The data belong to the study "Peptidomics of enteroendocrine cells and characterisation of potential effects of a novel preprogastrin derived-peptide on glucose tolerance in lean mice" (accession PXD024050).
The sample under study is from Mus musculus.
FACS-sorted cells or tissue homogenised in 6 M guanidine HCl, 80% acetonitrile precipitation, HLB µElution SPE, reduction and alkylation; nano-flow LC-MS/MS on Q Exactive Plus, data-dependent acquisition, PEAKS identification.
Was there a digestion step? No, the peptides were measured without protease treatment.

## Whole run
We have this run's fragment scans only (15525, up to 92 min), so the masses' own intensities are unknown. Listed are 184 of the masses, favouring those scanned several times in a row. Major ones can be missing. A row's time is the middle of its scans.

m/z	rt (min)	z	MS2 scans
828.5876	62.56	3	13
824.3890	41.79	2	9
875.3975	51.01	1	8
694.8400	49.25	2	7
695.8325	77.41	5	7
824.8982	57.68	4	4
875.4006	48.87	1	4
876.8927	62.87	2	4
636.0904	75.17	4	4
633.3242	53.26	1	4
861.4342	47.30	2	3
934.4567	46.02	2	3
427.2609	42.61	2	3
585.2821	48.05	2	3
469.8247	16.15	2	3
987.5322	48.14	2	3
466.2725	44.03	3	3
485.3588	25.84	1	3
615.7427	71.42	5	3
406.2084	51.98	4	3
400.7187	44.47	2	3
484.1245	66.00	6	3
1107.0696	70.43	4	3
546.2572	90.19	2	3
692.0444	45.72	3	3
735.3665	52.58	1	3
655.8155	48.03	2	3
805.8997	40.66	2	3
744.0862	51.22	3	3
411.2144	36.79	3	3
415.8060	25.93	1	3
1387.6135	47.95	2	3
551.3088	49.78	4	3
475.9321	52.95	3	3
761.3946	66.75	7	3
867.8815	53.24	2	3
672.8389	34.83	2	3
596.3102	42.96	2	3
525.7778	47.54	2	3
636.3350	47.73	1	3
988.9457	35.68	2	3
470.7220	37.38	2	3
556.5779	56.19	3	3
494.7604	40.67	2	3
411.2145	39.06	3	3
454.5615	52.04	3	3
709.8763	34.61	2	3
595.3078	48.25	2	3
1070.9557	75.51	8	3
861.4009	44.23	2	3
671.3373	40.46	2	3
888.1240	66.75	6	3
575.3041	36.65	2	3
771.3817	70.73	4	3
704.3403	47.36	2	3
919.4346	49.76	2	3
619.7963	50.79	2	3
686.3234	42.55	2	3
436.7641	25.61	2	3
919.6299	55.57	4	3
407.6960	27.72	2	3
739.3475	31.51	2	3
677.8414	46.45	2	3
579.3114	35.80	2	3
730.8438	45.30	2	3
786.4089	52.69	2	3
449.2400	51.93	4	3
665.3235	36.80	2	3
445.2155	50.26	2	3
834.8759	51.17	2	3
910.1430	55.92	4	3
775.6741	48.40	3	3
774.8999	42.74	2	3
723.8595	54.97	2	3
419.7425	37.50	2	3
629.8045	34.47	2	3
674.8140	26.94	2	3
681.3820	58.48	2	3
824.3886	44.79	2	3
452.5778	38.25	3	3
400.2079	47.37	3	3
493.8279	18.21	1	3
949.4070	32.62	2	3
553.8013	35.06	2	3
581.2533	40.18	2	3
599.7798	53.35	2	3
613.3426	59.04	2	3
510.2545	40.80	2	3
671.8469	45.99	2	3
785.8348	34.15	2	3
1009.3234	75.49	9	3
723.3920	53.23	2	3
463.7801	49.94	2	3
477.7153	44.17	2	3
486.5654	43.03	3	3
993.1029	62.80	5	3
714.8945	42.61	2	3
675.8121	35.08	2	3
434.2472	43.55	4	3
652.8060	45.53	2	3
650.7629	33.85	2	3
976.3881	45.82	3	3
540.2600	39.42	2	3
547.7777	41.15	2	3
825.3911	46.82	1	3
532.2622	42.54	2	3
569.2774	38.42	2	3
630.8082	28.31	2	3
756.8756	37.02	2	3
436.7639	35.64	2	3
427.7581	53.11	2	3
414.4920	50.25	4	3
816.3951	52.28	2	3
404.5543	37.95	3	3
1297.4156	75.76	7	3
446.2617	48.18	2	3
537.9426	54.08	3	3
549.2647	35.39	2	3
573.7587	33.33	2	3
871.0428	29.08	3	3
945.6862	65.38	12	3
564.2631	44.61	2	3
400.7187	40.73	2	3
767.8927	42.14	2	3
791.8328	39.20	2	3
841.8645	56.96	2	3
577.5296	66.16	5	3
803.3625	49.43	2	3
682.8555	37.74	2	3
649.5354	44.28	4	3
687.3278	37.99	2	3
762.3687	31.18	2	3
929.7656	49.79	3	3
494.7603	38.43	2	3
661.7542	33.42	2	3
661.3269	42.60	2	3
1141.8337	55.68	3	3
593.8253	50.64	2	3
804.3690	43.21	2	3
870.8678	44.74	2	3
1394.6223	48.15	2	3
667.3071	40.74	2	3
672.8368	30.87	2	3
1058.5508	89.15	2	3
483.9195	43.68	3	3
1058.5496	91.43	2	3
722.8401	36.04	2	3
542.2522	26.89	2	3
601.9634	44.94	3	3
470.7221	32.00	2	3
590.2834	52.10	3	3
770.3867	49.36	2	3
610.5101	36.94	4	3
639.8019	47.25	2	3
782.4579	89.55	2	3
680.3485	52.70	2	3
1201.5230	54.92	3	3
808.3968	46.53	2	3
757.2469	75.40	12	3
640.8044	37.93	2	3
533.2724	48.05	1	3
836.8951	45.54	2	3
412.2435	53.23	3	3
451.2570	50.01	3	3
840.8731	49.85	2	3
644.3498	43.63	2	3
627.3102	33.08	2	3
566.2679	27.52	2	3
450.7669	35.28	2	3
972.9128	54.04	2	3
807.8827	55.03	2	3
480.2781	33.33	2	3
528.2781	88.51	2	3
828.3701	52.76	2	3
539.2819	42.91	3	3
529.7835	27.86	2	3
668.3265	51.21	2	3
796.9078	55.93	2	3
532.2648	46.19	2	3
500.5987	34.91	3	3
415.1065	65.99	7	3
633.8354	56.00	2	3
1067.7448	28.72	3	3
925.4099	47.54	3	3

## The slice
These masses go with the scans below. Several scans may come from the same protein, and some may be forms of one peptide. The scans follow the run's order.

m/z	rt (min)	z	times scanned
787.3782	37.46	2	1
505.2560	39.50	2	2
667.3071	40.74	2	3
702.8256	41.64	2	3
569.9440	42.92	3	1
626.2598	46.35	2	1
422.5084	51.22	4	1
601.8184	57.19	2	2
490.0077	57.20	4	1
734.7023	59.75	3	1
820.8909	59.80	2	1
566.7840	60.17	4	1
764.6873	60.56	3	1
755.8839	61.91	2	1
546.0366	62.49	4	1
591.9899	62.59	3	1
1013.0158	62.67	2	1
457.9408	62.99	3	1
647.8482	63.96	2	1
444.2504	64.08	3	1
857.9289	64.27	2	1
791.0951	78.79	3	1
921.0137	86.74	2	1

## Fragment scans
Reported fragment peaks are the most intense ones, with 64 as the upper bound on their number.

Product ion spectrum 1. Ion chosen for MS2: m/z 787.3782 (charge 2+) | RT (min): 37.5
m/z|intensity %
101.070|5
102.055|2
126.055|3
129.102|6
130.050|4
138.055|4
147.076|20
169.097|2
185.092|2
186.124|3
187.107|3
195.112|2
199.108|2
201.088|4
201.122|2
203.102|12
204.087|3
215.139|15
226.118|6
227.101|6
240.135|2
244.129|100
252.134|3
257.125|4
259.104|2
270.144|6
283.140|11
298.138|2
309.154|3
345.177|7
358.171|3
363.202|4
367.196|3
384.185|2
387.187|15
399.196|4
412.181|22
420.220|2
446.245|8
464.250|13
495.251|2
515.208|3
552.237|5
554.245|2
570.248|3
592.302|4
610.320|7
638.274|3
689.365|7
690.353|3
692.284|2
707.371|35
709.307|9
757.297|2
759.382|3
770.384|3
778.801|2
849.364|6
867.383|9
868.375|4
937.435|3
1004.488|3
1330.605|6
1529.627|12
Fragment matches:
ion	m/z
immonium Q	101.070
immonium E	102.055
y1-17	130.050
y1	147.076
internal AP	169.097
internal PP	195.112
internal TP	199.108
internal EA	201.088
y2-18	226.118
y2-17	227.101
y2	244.129
internal PAT-18	252.134
internal PAT	270.144
internal PGQ	283.140
internal PEA	298.138
y3	345.177
internal APPP	363.202
internal PPAT	367.196
internal PGQE	412.181
internal PPPAT	464.250
y5-18	495.251
b6-18	552.237
b6	570.248
y6-18	592.302
y6	610.320
internal PGQEPE	638.274
y7-18	689.365
y7	707.371
b9-18	849.364
b9	867.383
Likeliest peptide: SAPGQEPEAPPPATPQ (prob. 0.90)

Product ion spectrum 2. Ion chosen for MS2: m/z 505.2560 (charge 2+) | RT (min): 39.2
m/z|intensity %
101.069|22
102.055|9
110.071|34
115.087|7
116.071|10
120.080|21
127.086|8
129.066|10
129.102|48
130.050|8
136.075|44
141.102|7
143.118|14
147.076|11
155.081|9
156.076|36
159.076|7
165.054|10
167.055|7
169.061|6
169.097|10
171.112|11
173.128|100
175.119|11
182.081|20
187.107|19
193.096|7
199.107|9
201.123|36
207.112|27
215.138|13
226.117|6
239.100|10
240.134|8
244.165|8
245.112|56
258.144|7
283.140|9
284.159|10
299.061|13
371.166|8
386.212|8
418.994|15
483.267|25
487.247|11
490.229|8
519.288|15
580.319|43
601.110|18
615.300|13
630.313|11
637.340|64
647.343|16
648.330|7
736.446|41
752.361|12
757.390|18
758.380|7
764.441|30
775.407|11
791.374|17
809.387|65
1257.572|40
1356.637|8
Fragment matches:
ion	m/z
y1	116.071
a2	173.128
b2	201.123
b3-18	240.134
b3	258.144
y4	386.212
y5	483.267
y6	580.319
y7	637.340
y8	752.361
y9-18	791.374
y9	809.387
Likeliest peptide: SLGDGPPGGRP (prob. 0.99)

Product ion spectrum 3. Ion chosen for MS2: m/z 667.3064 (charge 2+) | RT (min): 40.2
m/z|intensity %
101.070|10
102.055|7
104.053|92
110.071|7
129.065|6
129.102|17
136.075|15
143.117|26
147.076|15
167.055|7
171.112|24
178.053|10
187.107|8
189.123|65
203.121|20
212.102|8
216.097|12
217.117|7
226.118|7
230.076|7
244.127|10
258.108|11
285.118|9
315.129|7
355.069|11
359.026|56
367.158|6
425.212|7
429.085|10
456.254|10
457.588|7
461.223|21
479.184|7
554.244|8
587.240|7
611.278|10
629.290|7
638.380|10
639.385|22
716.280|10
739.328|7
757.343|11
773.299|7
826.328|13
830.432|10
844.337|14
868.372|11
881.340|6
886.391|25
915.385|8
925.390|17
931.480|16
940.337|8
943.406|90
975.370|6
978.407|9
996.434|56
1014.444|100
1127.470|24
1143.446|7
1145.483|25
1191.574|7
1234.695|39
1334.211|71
Fragment matches:
ion	m/z
immonium Q	101.070
immonium E	102.055
immonium M	104.053
internal AG	129.065
a2	143.117
b2	171.112
y2	189.123
internal GSA	216.097
internal EQ	258.108
internal GEQ	315.129
b6-18	425.212
b8-18	611.278
b8	629.290
b9-18	739.328
b9	757.343
b10-18	868.372
b10	886.391
b11-18	925.390
b11	943.406
b12-18	996.434
b12	1014.444
b13-18	1127.470
b13	1145.483
Likeliest peptide: AVGGSAGEQEGAMVA (prob. 0.99)

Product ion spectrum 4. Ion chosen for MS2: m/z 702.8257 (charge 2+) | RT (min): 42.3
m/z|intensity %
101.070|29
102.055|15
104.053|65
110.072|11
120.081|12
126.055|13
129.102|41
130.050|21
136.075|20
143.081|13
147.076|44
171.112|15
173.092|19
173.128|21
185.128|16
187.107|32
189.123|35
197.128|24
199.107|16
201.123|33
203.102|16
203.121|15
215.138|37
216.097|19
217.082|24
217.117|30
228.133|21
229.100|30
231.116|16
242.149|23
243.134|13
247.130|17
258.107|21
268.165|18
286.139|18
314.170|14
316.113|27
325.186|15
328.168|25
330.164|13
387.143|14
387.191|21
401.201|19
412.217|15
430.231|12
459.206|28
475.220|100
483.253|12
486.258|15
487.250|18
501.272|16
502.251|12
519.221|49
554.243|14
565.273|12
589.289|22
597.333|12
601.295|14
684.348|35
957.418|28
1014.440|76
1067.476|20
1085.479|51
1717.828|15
Relative to scan 3, the neutral mass is about 71.04 Da heavier. The peaks in common include that scan's y2. Shifted by that mass: scan 3's b2 to 242.149 (b3 here), b10 to 957.418 (b11 here), b11 to 1014.440 (b12 here), b12 to 1085.479 (b13 here).
Fragment matches:
ion	m/z
immonium Q	101.070
immonium E	102.055
immonium M	104.053
b2	143.081
y2-18	171.112
y2	189.123
internal GSA	216.097
internal AVG	228.133
b3	242.149
internal AGE	258.107
b11	957.418
b12	1014.440
b13-18	1067.476
b13	1085.479
Likeliest peptide: AAVGGSAGEQEGAMVA (prob. 0.90)

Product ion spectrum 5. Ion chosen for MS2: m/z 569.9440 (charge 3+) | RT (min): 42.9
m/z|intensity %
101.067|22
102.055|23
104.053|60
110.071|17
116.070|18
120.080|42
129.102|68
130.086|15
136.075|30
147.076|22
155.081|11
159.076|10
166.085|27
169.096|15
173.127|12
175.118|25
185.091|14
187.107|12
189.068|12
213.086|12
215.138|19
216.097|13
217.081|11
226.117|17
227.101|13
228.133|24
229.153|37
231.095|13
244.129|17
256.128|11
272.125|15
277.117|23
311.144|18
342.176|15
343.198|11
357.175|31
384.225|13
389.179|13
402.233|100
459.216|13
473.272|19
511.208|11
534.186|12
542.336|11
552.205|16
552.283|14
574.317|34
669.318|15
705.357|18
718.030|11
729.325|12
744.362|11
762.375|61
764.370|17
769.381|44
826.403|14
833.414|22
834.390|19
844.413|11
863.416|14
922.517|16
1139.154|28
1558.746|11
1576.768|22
Fragment matches:
ion	m/z
immonium M	104.053
y2-17(2+)	116.070
y1-18	129.102
y1-17	130.086
b2	189.068
internal GAS	216.097
internal APG	226.117
y5-18(2+)	228.133
internal PGT	256.128
y4-18	384.225
y4	402.233
y5	473.272
y6	574.317
y7	705.357
b8-18	729.325
y8-18	744.362
y8	762.375
y9	833.414
y17-18	1558.746
y17	1576.768
Likeliest peptide: MGTNKGASQAGMTAPGTK (prob. 0.90)

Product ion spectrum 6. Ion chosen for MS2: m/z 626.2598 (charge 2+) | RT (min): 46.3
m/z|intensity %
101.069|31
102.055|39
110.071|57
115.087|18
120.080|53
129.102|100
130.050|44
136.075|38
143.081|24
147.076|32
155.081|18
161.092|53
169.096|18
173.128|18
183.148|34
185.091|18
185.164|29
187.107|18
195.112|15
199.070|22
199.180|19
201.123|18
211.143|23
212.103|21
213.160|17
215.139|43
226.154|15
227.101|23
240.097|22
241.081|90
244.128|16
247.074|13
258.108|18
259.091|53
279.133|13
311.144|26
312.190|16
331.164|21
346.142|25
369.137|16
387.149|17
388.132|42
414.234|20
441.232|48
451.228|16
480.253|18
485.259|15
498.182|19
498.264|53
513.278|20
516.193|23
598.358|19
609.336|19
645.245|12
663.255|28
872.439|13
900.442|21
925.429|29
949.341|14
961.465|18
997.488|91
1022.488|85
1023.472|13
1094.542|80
Fragment matches:
ion	m/z
immonium Q	101.069
a1	102.055
immonium F	120.080
b1	130.050
y2-18	143.081
y2	161.092
b2-18	241.081
b2	259.091
internal EEQ-18	369.137
internal EEQ	387.149
b3	388.132
b4-18	498.182
b4	516.193
b5-18	645.245
b5	663.255
b9	949.341
Likeliest peptide: (ac)-SEEQFGGDGAAAA (prob. 0.99)

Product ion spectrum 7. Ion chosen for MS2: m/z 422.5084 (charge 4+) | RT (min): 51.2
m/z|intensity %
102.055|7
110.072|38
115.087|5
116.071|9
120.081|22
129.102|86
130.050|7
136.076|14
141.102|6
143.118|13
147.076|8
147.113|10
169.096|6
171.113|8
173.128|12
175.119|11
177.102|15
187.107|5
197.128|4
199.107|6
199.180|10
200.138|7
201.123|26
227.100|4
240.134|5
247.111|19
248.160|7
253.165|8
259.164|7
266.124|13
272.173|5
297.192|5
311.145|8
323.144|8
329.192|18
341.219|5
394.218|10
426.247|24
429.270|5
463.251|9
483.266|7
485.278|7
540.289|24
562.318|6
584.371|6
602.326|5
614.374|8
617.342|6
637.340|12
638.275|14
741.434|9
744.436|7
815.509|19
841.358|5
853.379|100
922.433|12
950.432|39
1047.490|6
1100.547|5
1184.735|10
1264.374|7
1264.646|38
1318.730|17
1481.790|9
Fragment matches:
ion	m/z
y2-17(2+)	116.071
y1-18	129.102
y1	147.113
b2	200.138
y2	248.160
y12(3+)	429.270
y4	463.251
y5	562.318
y14(2+)	744.436
y11	1184.735
Likeliest peptide: KATTTPAKKVVVSQTK (prob. 0.90)

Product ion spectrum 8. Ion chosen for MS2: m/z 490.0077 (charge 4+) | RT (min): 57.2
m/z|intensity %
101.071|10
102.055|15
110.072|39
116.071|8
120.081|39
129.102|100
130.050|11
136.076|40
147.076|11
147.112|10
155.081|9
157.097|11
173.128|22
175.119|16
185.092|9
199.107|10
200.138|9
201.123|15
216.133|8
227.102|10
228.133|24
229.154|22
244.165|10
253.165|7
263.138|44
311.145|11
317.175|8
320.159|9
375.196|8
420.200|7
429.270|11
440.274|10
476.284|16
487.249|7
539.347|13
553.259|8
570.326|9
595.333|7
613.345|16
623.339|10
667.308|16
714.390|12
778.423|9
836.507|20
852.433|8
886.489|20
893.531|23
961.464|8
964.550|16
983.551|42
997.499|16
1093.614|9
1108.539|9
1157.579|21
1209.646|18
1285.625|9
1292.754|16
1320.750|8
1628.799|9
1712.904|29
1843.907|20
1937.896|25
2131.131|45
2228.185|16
Fragment matches:
ion	m/z
immonium Q	101.071
immonium E	102.055
immonium H	110.072
y1-18	129.102
immonium Y	136.076
y1	147.112
a2	173.128
b2	201.123
b6(2+)	375.196
y3	440.274
y4	539.347
y7	836.507
y8	893.531
y9	964.550
y10	1093.614
y14	1628.799
y16	1843.907
Likeliest peptide: ISKQEYDEAGPSIVHRK (prob. 0.99)

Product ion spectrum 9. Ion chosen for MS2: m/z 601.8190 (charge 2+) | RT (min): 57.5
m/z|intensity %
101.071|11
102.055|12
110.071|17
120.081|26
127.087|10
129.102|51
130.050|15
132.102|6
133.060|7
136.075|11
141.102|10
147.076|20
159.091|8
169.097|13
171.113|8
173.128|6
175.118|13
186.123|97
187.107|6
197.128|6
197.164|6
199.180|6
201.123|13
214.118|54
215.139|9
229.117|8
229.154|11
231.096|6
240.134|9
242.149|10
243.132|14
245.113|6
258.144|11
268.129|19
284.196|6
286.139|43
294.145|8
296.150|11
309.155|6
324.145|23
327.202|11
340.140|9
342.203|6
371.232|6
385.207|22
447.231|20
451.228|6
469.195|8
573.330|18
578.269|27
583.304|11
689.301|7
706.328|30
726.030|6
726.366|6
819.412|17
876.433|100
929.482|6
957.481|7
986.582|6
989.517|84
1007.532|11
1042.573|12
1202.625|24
Fragment matches:
ion	m/z
immonium Q	101.071
internal IG	171.113
y1	175.118
a2	186.123
b2	214.118
internal LQ	242.149
internal IGL	284.196
b3	327.202
y4	447.231
y5	578.269
y6-17	689.301
y6	706.328
y7	819.412
y8	876.433
y9	989.517
prec	1202.625
Likeliest peptide: NVIGLQMGTNR (prob. 0.99)

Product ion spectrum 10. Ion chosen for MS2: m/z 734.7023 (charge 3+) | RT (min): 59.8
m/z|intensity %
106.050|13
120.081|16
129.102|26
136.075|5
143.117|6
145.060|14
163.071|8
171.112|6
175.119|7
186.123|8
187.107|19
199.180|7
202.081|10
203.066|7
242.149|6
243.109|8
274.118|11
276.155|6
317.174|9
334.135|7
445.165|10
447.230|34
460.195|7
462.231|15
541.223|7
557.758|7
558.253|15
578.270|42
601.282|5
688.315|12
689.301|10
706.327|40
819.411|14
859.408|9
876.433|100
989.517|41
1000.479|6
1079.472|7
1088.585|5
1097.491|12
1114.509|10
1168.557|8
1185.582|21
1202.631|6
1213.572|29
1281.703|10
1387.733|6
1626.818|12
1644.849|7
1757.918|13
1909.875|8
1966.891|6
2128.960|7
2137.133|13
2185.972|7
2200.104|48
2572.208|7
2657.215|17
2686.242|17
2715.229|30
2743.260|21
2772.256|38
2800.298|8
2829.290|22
Against scan 9, this peptide measures about 999.46 Da heavier. Recurring here: that scan's y1, y4, y5, y6, y7, y8 and y9. Moved by the same mass: scan 9's b2 to 1213.572 (b11 here).
Fragment matches:
ion	m/z
internal IG-28	143.117
internal IG	171.112
y1	175.119
internal GK	186.123
b2	203.066
internal QL	242.149
internal NQ	243.109
b4	445.165
y4	447.230
b5-17	541.223
b10(2+)	557.758
b5	558.253
y5	578.270
y6-18	688.315
y6-17	689.301
y6	706.327
y7	819.411
y8-17	859.408
y8	876.433
y9	989.517
y10	1088.585
b10-17	1097.491
b10	1114.509
a11	1185.582
y11	1202.631
b11	1213.572
y13	1387.733
y15-18	1626.818
y15	1644.849
y16	1757.918
Likeliest peptide: SDNQLQEGKNVIGLQMGTNR (prob. 0.99)

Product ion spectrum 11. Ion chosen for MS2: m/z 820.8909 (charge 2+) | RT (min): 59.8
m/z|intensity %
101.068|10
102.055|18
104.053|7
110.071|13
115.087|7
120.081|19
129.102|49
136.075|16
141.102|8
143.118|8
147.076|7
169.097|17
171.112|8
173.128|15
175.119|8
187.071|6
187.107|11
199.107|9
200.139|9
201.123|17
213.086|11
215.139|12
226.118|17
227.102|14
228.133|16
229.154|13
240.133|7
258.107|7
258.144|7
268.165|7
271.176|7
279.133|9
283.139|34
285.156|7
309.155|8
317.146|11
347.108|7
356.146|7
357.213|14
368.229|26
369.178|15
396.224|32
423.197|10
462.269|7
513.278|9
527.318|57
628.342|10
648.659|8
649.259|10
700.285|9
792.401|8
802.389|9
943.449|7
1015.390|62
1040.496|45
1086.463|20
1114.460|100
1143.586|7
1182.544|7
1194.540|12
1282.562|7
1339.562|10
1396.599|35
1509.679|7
Fragment matches:
ion	m/z
immonium E	102.055
internal PAG	226.118
internal GGI	228.133
internal VPA	268.165
internal PAGG	283.139
internal PAGGI	396.224
y6	527.318
b6	700.285
b9	1015.390
a10	1086.463
b10	1114.460
b12	1282.562
b13	1339.562
b14	1396.599
b15	1509.679
Likeliest peptide: SPDREDGEEVPAGGIL (prob. 0.90)

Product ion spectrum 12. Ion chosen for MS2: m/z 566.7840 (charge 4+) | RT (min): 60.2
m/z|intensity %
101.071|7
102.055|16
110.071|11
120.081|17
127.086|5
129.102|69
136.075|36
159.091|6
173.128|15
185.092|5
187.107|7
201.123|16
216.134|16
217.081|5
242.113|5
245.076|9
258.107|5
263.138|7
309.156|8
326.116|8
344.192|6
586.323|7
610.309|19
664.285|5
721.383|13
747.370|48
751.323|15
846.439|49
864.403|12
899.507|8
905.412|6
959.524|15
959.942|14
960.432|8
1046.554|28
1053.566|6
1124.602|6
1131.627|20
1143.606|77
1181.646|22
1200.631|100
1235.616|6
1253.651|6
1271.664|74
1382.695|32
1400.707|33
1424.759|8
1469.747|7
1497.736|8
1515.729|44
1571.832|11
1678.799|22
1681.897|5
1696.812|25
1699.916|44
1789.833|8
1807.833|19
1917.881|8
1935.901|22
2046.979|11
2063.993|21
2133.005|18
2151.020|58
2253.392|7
Against scan 8, this peptide measures about 307.11 Da heavier. Recurring here: that scan's b2. Moved by the same mass: scan 8's y3 to 747.370 (y5 here), y4 to 846.439 (y6 here), y7 to 1143.606 (y9 here), y8 to 1200.631 (y10 here), y9 to 1271.664 (y11 here).
Fragment matches:
ion	m/z
immonium Q	101.071
immonium E	102.055
immonium H	110.071
immonium F	120.081
immonium Y	136.075
a2	173.128
internal PS	185.092
b2	201.123
internal SK	216.134
internal DE-28	217.081
internal GPS	242.113
internal DE	245.076
internal QE	258.107
y2	326.116
internal SKQ	344.192
b5	586.323
y4	610.309
y5	747.370
y6	846.439
b7	864.403
y7	959.524
y16-17(2+)	959.942
y8	1046.554
y9	1143.606
y10	1200.631
y11-18	1253.651
y11	1271.664
y12-18	1382.695
y12	1400.707
y13-18	1497.736
y13	1515.729
y14	1678.799
y15-18	1789.833
y15	1807.833
y16-18	1917.881
y16	1935.901
y17-17	2046.979
y17	2063.993
y18-18	2133.005
y18	2151.020
Likeliest peptide: ISKQEYDEAGPSIVHRKC(cam)F (prob. 0.99)

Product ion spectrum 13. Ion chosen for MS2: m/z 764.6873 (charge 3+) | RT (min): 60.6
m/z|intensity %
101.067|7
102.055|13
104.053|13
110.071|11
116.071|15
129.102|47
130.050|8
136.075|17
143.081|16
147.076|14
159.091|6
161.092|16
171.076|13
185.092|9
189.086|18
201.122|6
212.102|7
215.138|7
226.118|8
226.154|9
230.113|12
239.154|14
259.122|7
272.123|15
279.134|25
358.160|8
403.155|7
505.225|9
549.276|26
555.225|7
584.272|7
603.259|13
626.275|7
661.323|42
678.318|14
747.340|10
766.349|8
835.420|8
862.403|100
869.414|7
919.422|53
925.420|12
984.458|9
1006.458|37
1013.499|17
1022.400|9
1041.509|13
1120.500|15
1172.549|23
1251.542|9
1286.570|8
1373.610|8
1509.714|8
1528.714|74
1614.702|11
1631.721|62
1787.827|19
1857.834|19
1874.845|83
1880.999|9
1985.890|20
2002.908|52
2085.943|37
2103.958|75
Fragment matches:
ion	m/z
immonium E	102.055
immonium M	104.053
immonium Y	136.075
immonium W	159.091
a2	161.092
b2-18	171.076
internal PS	185.092
b2	189.086
internal TQ-18	212.102
internal TQ	230.113
b3-18	272.123
y2	279.134
b5	505.225
y4	549.276
y11(2+)	626.275
b6	661.323
y5	678.318
y6-18	747.340
y7	862.403
y8	919.422
y9	1006.458
b9	1041.509
y10	1120.500
b10	1172.549
y11	1251.542
b12	1373.610
y14	1631.721
y15	1787.827
b17	1857.834
y16	1874.845
y17-17	1985.890
y17	2002.908
y18-18	2085.943
y18	2103.958
Likeliest peptide: STTQSRPPWMNSGPSENRPY (prob. 0.99)

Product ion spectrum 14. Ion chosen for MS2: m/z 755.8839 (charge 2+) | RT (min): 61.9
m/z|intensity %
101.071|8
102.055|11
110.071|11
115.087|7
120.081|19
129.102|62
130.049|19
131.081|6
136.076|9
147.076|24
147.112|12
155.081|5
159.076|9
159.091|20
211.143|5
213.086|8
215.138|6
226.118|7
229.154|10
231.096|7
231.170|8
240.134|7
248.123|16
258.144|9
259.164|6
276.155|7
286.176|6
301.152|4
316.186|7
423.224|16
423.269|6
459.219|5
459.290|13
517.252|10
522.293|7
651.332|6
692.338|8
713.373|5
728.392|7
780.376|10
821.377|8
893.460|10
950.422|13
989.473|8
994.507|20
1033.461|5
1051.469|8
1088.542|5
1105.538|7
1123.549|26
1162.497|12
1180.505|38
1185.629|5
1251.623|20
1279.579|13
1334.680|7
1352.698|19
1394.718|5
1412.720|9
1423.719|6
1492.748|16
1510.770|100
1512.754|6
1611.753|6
Fragment matches:
ion	m/z
immonium E	102.055
immonium F	120.081
y1-18	129.102
a2	131.081
y1	147.112
b2	159.076
y2-18	258.144
y2	276.155
y3	423.224
y4	522.293
y5	651.332
b7-18	713.373
y6	780.376
y7	893.460
b9	989.473
y8	994.507
b10	1088.542
y9-18	1105.538
y9	1123.549
y11-18	1334.680
y11	1352.698
y12	1423.719
prec	1510.770
Likeliest peptide: SATKETLEEVFEK (prob. 0.99)

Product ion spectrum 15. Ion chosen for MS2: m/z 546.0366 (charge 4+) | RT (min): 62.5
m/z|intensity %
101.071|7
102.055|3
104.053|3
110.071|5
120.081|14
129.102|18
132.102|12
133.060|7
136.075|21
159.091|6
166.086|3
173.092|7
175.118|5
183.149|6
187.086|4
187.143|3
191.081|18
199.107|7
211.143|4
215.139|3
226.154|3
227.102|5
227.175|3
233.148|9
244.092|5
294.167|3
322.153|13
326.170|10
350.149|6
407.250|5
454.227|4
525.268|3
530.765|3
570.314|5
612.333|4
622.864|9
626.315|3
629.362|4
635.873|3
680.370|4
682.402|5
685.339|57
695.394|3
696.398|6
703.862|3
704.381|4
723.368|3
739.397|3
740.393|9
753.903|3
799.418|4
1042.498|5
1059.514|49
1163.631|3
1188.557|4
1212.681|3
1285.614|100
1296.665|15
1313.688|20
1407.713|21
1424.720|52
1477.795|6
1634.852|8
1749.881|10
Fragment matches:
ion	m/z
immonium Q	101.071
immonium H	110.071
y1	132.102
immonium Y	136.075
y2-18	215.139
y2	233.148
b2	294.167
internal PLD	326.170
b3	407.250
internal DQPL	454.227
internal PLDQA	525.268
b4	570.314
internal PKLGTD	612.333
internal PLDQAT	626.315
b5	685.339
b12-18(2+)	703.862
y7-18	739.397
b10-18	1163.631
b11	1296.665
b12	1424.720
b14	1634.852
b15	1749.881
Likeliest peptide: RHLYDPKLGTDQPLDQATI (prob. 0.99)

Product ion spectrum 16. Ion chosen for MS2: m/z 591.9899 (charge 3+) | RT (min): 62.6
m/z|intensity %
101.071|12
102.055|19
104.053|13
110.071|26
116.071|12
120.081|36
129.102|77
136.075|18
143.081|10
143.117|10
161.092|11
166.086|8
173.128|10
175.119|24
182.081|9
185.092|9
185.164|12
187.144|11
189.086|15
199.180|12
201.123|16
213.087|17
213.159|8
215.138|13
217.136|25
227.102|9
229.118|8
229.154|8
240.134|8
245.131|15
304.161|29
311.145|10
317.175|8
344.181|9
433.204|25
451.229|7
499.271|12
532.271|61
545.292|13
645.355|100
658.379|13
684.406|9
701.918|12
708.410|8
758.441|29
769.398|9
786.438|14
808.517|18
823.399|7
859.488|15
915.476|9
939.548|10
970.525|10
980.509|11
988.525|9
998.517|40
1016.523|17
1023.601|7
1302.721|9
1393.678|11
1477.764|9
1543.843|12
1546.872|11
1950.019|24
Fragment matches:
ion	m/z
immonium Q	101.071
immonium E	102.055
a2	161.092
y1	175.119
internal VL-28	185.164
internal TI-28	187.144
b2	189.086
internal VE-28	201.123
internal VL	213.159
internal TI	215.138
internal VE	229.118
y2	304.161
internal ETI	344.181
y3	433.204
y4	532.271
b5	545.292
y5	645.355
b6	658.379
y6	758.441
b7	786.438
y7	859.488
b8	915.476
y8-18	970.525
y8	988.525
b9-18	998.517
b9	1016.523
Likeliest peptide: STEKVLQETILVEER (prob. 0.99)

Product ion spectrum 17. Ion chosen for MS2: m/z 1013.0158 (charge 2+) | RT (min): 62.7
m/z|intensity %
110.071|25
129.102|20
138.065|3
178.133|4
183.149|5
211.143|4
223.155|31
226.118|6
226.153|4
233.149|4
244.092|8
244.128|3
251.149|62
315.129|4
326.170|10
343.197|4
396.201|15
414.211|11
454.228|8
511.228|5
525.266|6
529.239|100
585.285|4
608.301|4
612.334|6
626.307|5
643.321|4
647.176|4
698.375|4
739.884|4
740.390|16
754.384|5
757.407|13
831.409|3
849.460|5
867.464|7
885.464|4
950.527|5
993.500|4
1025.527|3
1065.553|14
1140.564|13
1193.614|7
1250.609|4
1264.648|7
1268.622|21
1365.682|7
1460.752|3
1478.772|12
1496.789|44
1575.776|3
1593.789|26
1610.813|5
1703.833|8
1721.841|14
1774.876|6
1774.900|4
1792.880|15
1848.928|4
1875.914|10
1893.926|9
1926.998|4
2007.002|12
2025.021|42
Compared with scan 15, the neutral mass is about 156.10 Da lighter. Shared peaks include that scan's y2. Moved by the same mass: that scan's b3 to 251.149 (b2 here), b4 to 414.211 (b3 here), b5 to 529.239 (b4 here), b11 to 1140.564 (b10 here), b12 to 1268.622 (b11 here).
Fragment matches:
ion	m/z
immonium H	110.071
internal PL-28	183.149
internal PL	211.143
a2	223.155
internal QP	226.118
internal PK	226.153
y2	233.149
internal DQ	244.092
b2	251.149
internal DQA	315.129
internal PLD	326.170
b3-18	396.201
b3	414.211
internal DQPL	454.228
b4-18	511.228
internal PLDQA	525.266
b4	529.239
internal PKLGTD	612.334
b11-17(2+)	626.307
y6-17	643.321
b13(2+)	739.884
b6	754.384
y7	757.407
b7-18	849.460
b7	867.464
y8	885.464
b10	1140.564
b11-18	1250.609
b11	1268.622
b12	1365.682
b13-18	1460.752
y14	1496.789
b14-18	1575.776
b14	1593.789
b15-18	1703.833
b15	1721.841
y16	1774.876
b16	1792.880
b17-18	1875.914
b17	1893.926
prec	2025.021
Likeliest peptide: HLYDPKLGTDQPLDQATI (prob. 0.99)

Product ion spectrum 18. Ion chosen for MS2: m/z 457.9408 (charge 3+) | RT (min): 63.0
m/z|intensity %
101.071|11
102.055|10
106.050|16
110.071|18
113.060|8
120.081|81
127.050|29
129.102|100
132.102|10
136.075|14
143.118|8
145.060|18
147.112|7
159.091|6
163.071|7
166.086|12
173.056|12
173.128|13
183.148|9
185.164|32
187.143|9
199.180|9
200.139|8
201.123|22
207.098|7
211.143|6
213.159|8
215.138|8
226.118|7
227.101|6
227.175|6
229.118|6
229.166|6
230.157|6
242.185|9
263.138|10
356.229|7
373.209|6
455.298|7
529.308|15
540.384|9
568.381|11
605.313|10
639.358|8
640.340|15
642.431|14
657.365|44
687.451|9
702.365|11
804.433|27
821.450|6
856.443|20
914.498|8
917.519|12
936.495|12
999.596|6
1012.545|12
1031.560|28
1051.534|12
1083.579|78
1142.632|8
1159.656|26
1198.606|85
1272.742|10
Fragment matches:
ion	m/z
immonium Q	101.071
y1	106.050
immonium F	120.081
y2-18	145.060
y2	163.071
a2	185.164
b2	213.159
internal LKN	356.229
y4	373.209
b4	455.298
y5	529.308
a5	540.384
b5	568.381
y6-18	639.358
y6-17	640.340
y6	657.365
y7	804.433
y8	917.519
y9	1031.560
y10-17	1142.632
y10	1159.656
y11	1272.742
Likeliest peptide: VLKNIFQRPLGS (prob. 0.99)

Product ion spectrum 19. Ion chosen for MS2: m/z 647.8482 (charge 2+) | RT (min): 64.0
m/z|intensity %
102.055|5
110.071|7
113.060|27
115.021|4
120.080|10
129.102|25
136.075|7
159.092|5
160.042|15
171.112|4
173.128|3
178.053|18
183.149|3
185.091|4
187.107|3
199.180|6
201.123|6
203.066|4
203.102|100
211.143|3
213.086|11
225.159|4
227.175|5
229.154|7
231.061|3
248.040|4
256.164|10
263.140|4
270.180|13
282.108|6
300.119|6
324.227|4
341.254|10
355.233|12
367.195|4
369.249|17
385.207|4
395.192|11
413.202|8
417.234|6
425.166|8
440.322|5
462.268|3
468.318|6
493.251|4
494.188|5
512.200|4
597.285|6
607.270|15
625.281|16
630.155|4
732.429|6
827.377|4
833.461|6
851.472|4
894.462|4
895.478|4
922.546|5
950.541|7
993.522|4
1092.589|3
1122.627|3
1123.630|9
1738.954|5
Fragment matches:
ion	m/z
b2	171.112
y2-18	185.091
y2	203.102
internal GVV	256.164
b3	270.180
internal PDS-18	282.108
internal PDS	300.119
a4	341.254
internal GVVV	355.233
b4	369.249
y4-18	385.207
internal PDSL	413.202
internal PDPD	425.166
a5	440.322
b5	468.318
internal PDPDS	512.200
y6-18	597.285
internal PDPDSL	625.281
y8	827.377
b11	1092.589
Likeliest peptide: IGVVVPDPDSLPS (prob. 0.90)

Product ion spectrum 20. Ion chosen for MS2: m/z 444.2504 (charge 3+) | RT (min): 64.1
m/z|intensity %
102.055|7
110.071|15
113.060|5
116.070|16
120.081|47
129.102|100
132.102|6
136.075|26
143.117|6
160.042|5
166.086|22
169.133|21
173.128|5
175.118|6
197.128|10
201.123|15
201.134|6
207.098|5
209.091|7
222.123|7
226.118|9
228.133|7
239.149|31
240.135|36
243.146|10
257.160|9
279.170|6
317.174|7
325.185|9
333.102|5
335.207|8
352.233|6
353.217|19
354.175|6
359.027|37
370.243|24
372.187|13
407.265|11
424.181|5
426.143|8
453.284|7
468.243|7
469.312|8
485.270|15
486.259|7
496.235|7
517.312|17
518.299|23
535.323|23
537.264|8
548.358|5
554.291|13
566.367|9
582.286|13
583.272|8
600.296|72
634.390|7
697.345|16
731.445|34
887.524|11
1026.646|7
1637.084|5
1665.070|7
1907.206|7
Fragment matches:
ion	m/z
immonium E	102.055
immonium F	120.081
y1	166.086
b2-17	226.118
b2	243.146
y2	279.170
internal PVQ	325.185
b3-18	354.175
internal QKL	370.243
b3	372.187
y3	407.265
internal PVQK	453.284
b4-17	468.243
internal VQKL	469.312
b4	485.270
y4-18	517.312
y4-17	518.299
y4	535.323
internal PVQKL	566.367
b5-18	582.286
b5-17	583.272
b5	600.296
y5	634.390
b6	697.345
y6	731.445
Likeliest peptide: NKELDPVQKLF (prob. 0.99)

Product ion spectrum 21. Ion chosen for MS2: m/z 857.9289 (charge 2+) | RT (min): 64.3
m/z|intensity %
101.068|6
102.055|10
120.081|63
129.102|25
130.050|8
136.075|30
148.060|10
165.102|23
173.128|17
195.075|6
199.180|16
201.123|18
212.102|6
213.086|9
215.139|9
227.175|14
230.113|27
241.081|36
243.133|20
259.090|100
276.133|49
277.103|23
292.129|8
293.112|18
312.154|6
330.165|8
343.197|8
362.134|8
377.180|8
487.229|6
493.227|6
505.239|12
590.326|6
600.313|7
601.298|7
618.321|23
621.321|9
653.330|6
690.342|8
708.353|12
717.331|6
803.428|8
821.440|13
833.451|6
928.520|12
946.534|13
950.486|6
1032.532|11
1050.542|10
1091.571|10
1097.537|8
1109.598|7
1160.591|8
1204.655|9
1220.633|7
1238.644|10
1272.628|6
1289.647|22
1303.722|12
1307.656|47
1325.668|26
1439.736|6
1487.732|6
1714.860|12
Fragment matches:
ion	m/z
immonium E	102.055
immonium F	120.081
y1-18	130.050
immonium Y	136.075
y1	148.060
internal SL-28	173.128
internal SL	201.123
internal QT-18	212.102
internal IE-28	215.139
internal QT	230.113
internal IE	243.133
y2-18	259.090
b2	276.133
y2	277.103
internal YE	293.112
internal ESI-18	312.154
internal ESI	330.165
internal TQI	343.197
b3	377.180
b4-18	487.229
internal SLYE	493.227
b4	505.239
a5	590.326
b5-18	600.313
b5-17	601.298
b5	618.321
b7	833.451
b8-18	928.520
b8	946.534
y9	1097.537
b9	1109.598
b10-18	1220.633
b10	1238.644
b11-18	1307.656
b11	1325.668
y12	1439.736
prec	1714.860
Likeliest peptide: FQTQIKSLYESIEE (prob. 0.99)

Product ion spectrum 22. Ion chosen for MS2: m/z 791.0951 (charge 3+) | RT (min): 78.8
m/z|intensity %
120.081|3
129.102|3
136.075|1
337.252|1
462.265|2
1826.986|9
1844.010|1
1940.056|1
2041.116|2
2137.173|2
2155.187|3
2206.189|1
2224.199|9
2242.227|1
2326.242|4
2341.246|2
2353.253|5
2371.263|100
Fragment matches:
ion	m/z
immonium F	120.081
immonium Y	136.075
y15-17	1826.986
y15	1844.010
y16-17	1940.056
y17-17	2041.116
y18-18	2137.173
y18	2155.187
b19	2206.189
y19-18	2224.199
y19	2242.227
prec	2371.263
Likeliest peptide: (ac)-SSPTIPSRLYSLLFRRTSTF (prob. 0.60)

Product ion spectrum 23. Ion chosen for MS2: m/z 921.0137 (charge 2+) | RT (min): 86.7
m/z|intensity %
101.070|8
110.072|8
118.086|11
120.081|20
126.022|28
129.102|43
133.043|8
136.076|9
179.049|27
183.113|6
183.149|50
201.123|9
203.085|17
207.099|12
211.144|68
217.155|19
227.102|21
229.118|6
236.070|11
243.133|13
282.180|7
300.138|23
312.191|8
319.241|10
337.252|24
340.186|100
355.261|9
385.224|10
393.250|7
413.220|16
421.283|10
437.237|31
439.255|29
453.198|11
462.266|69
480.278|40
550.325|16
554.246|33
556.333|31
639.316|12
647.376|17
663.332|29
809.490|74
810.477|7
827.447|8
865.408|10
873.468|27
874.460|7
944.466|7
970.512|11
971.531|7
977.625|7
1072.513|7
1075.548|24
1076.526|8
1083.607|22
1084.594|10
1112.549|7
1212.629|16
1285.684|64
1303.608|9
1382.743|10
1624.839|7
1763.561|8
Fragment matches:
ion	m/z
y1	118.086
b2	203.085
y2	217.155
b3	300.138
a4	385.224
b4	413.220
y5	556.333
b6	639.316
b8	865.408
b10	1075.548
b12	1285.684
b13	1382.743
Likeliest peptide: AMPLPEPEPLPLPLEVV (prob. 0.99)

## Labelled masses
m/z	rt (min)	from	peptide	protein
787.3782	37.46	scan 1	SAPGQEPEAPPPATPQ	Myh14
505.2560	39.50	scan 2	SLGDGPPGGRP	Myh14
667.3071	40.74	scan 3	AVGGSAGEQEGAMVA	Hnrnpd
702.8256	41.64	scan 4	AAVGGSAGEQEGAMVA	Hnrnpd
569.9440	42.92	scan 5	MGTNKGASQAGMTAPGTK	Cnn1
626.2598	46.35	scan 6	(ac)-SEEQFGGDGAAAA	Hnrnpd
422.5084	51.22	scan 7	KATTTPAKKVVVSQTK	Ncl
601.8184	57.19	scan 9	NVIGLQMGTNR	Tagln2
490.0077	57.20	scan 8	ISKQEYDEAGPSIVHRK	Acta2 (or a close relative)
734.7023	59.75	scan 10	SDNQLQEGKNVIGLQMGTNR	Tagln2
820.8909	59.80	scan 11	SPDREDGEEVPAGGIL	Synm
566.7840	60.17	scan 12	ISKQEYDEAGPSIVHRKC(cam)F	Acta2 (or a close relative)
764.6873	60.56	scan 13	STTQSRPPWMNSGPSENRPY	Sf1
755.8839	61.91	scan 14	SATKETLEEVFEK	Ncl
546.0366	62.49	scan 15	RHLYDPKLGTDQPLDQATI	Cnn1
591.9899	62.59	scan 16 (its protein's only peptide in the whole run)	STEKVLQETILVEER	Epb41l3 (rests on one peptide)
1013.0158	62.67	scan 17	HLYDPKLGTDQPLDQATI	Cnn1
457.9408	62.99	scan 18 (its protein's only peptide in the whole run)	VLKNIFQRPLGS	Col6a3 (rests on one peptide)
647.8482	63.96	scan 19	IGVVVPDPDSLPS	Acsl5
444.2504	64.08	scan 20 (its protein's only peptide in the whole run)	NKELDPVQKLF	Atp5pf (rests on one peptide)
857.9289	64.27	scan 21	FQTQIKSLYESIEE	Acsl5
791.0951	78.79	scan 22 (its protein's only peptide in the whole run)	(ac)-SSPTIPSRLYSLLFRRTSTF (uncertain)	Uqcr10, if the peptide is right (rests on one peptide)
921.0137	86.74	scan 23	AMPLPEPEPLPLPLEVV	Rbm42

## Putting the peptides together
- Scans 1 and 2: 2 peptides of Myosin-14 (Myh14, Q6URW6). These scans cover residues 656-666 and 1985-2000 of its 2000 residues.
- Scans 3, 4 and 6: 3 peptides of Heterogeneous nuclear ribonucleoprotein D0 (Hnrnpd, Q60668). These scans cover residues 2-14 and 17-32 of its 355 residues.
- Scans 5, 15 and 17: 3 peptides of Calponin-1 (Cnn1, Q08091). These scans cover residues 186-204 and 208-225 of its 297 residues.
- Scans 7 and 14: 2 peptides of Nucleolin (Ncl, P09405). These scans cover residues 55-70 and 497-509 of its 707 residues.
- Scans 8 and 12: 2 peptides of Actin, aortic smooth muscle (Acta2, P62737). These scans cover residues 359-377 of its 377 residues. Each could also come from a close relative.
- Scans 9 and 10: 2 peptides of Transgelin-2 (Tagln2, Q9WVA4). These scans cover residues 163-182 of its 199 residues.
- Scans 19 and 21: 2 peptides of Long-chain-fatty-acid--CoA ligase 5 (Acsl5, Q8JZR0). These scans cover residues 583-595 and 670-683 of its 683 residues.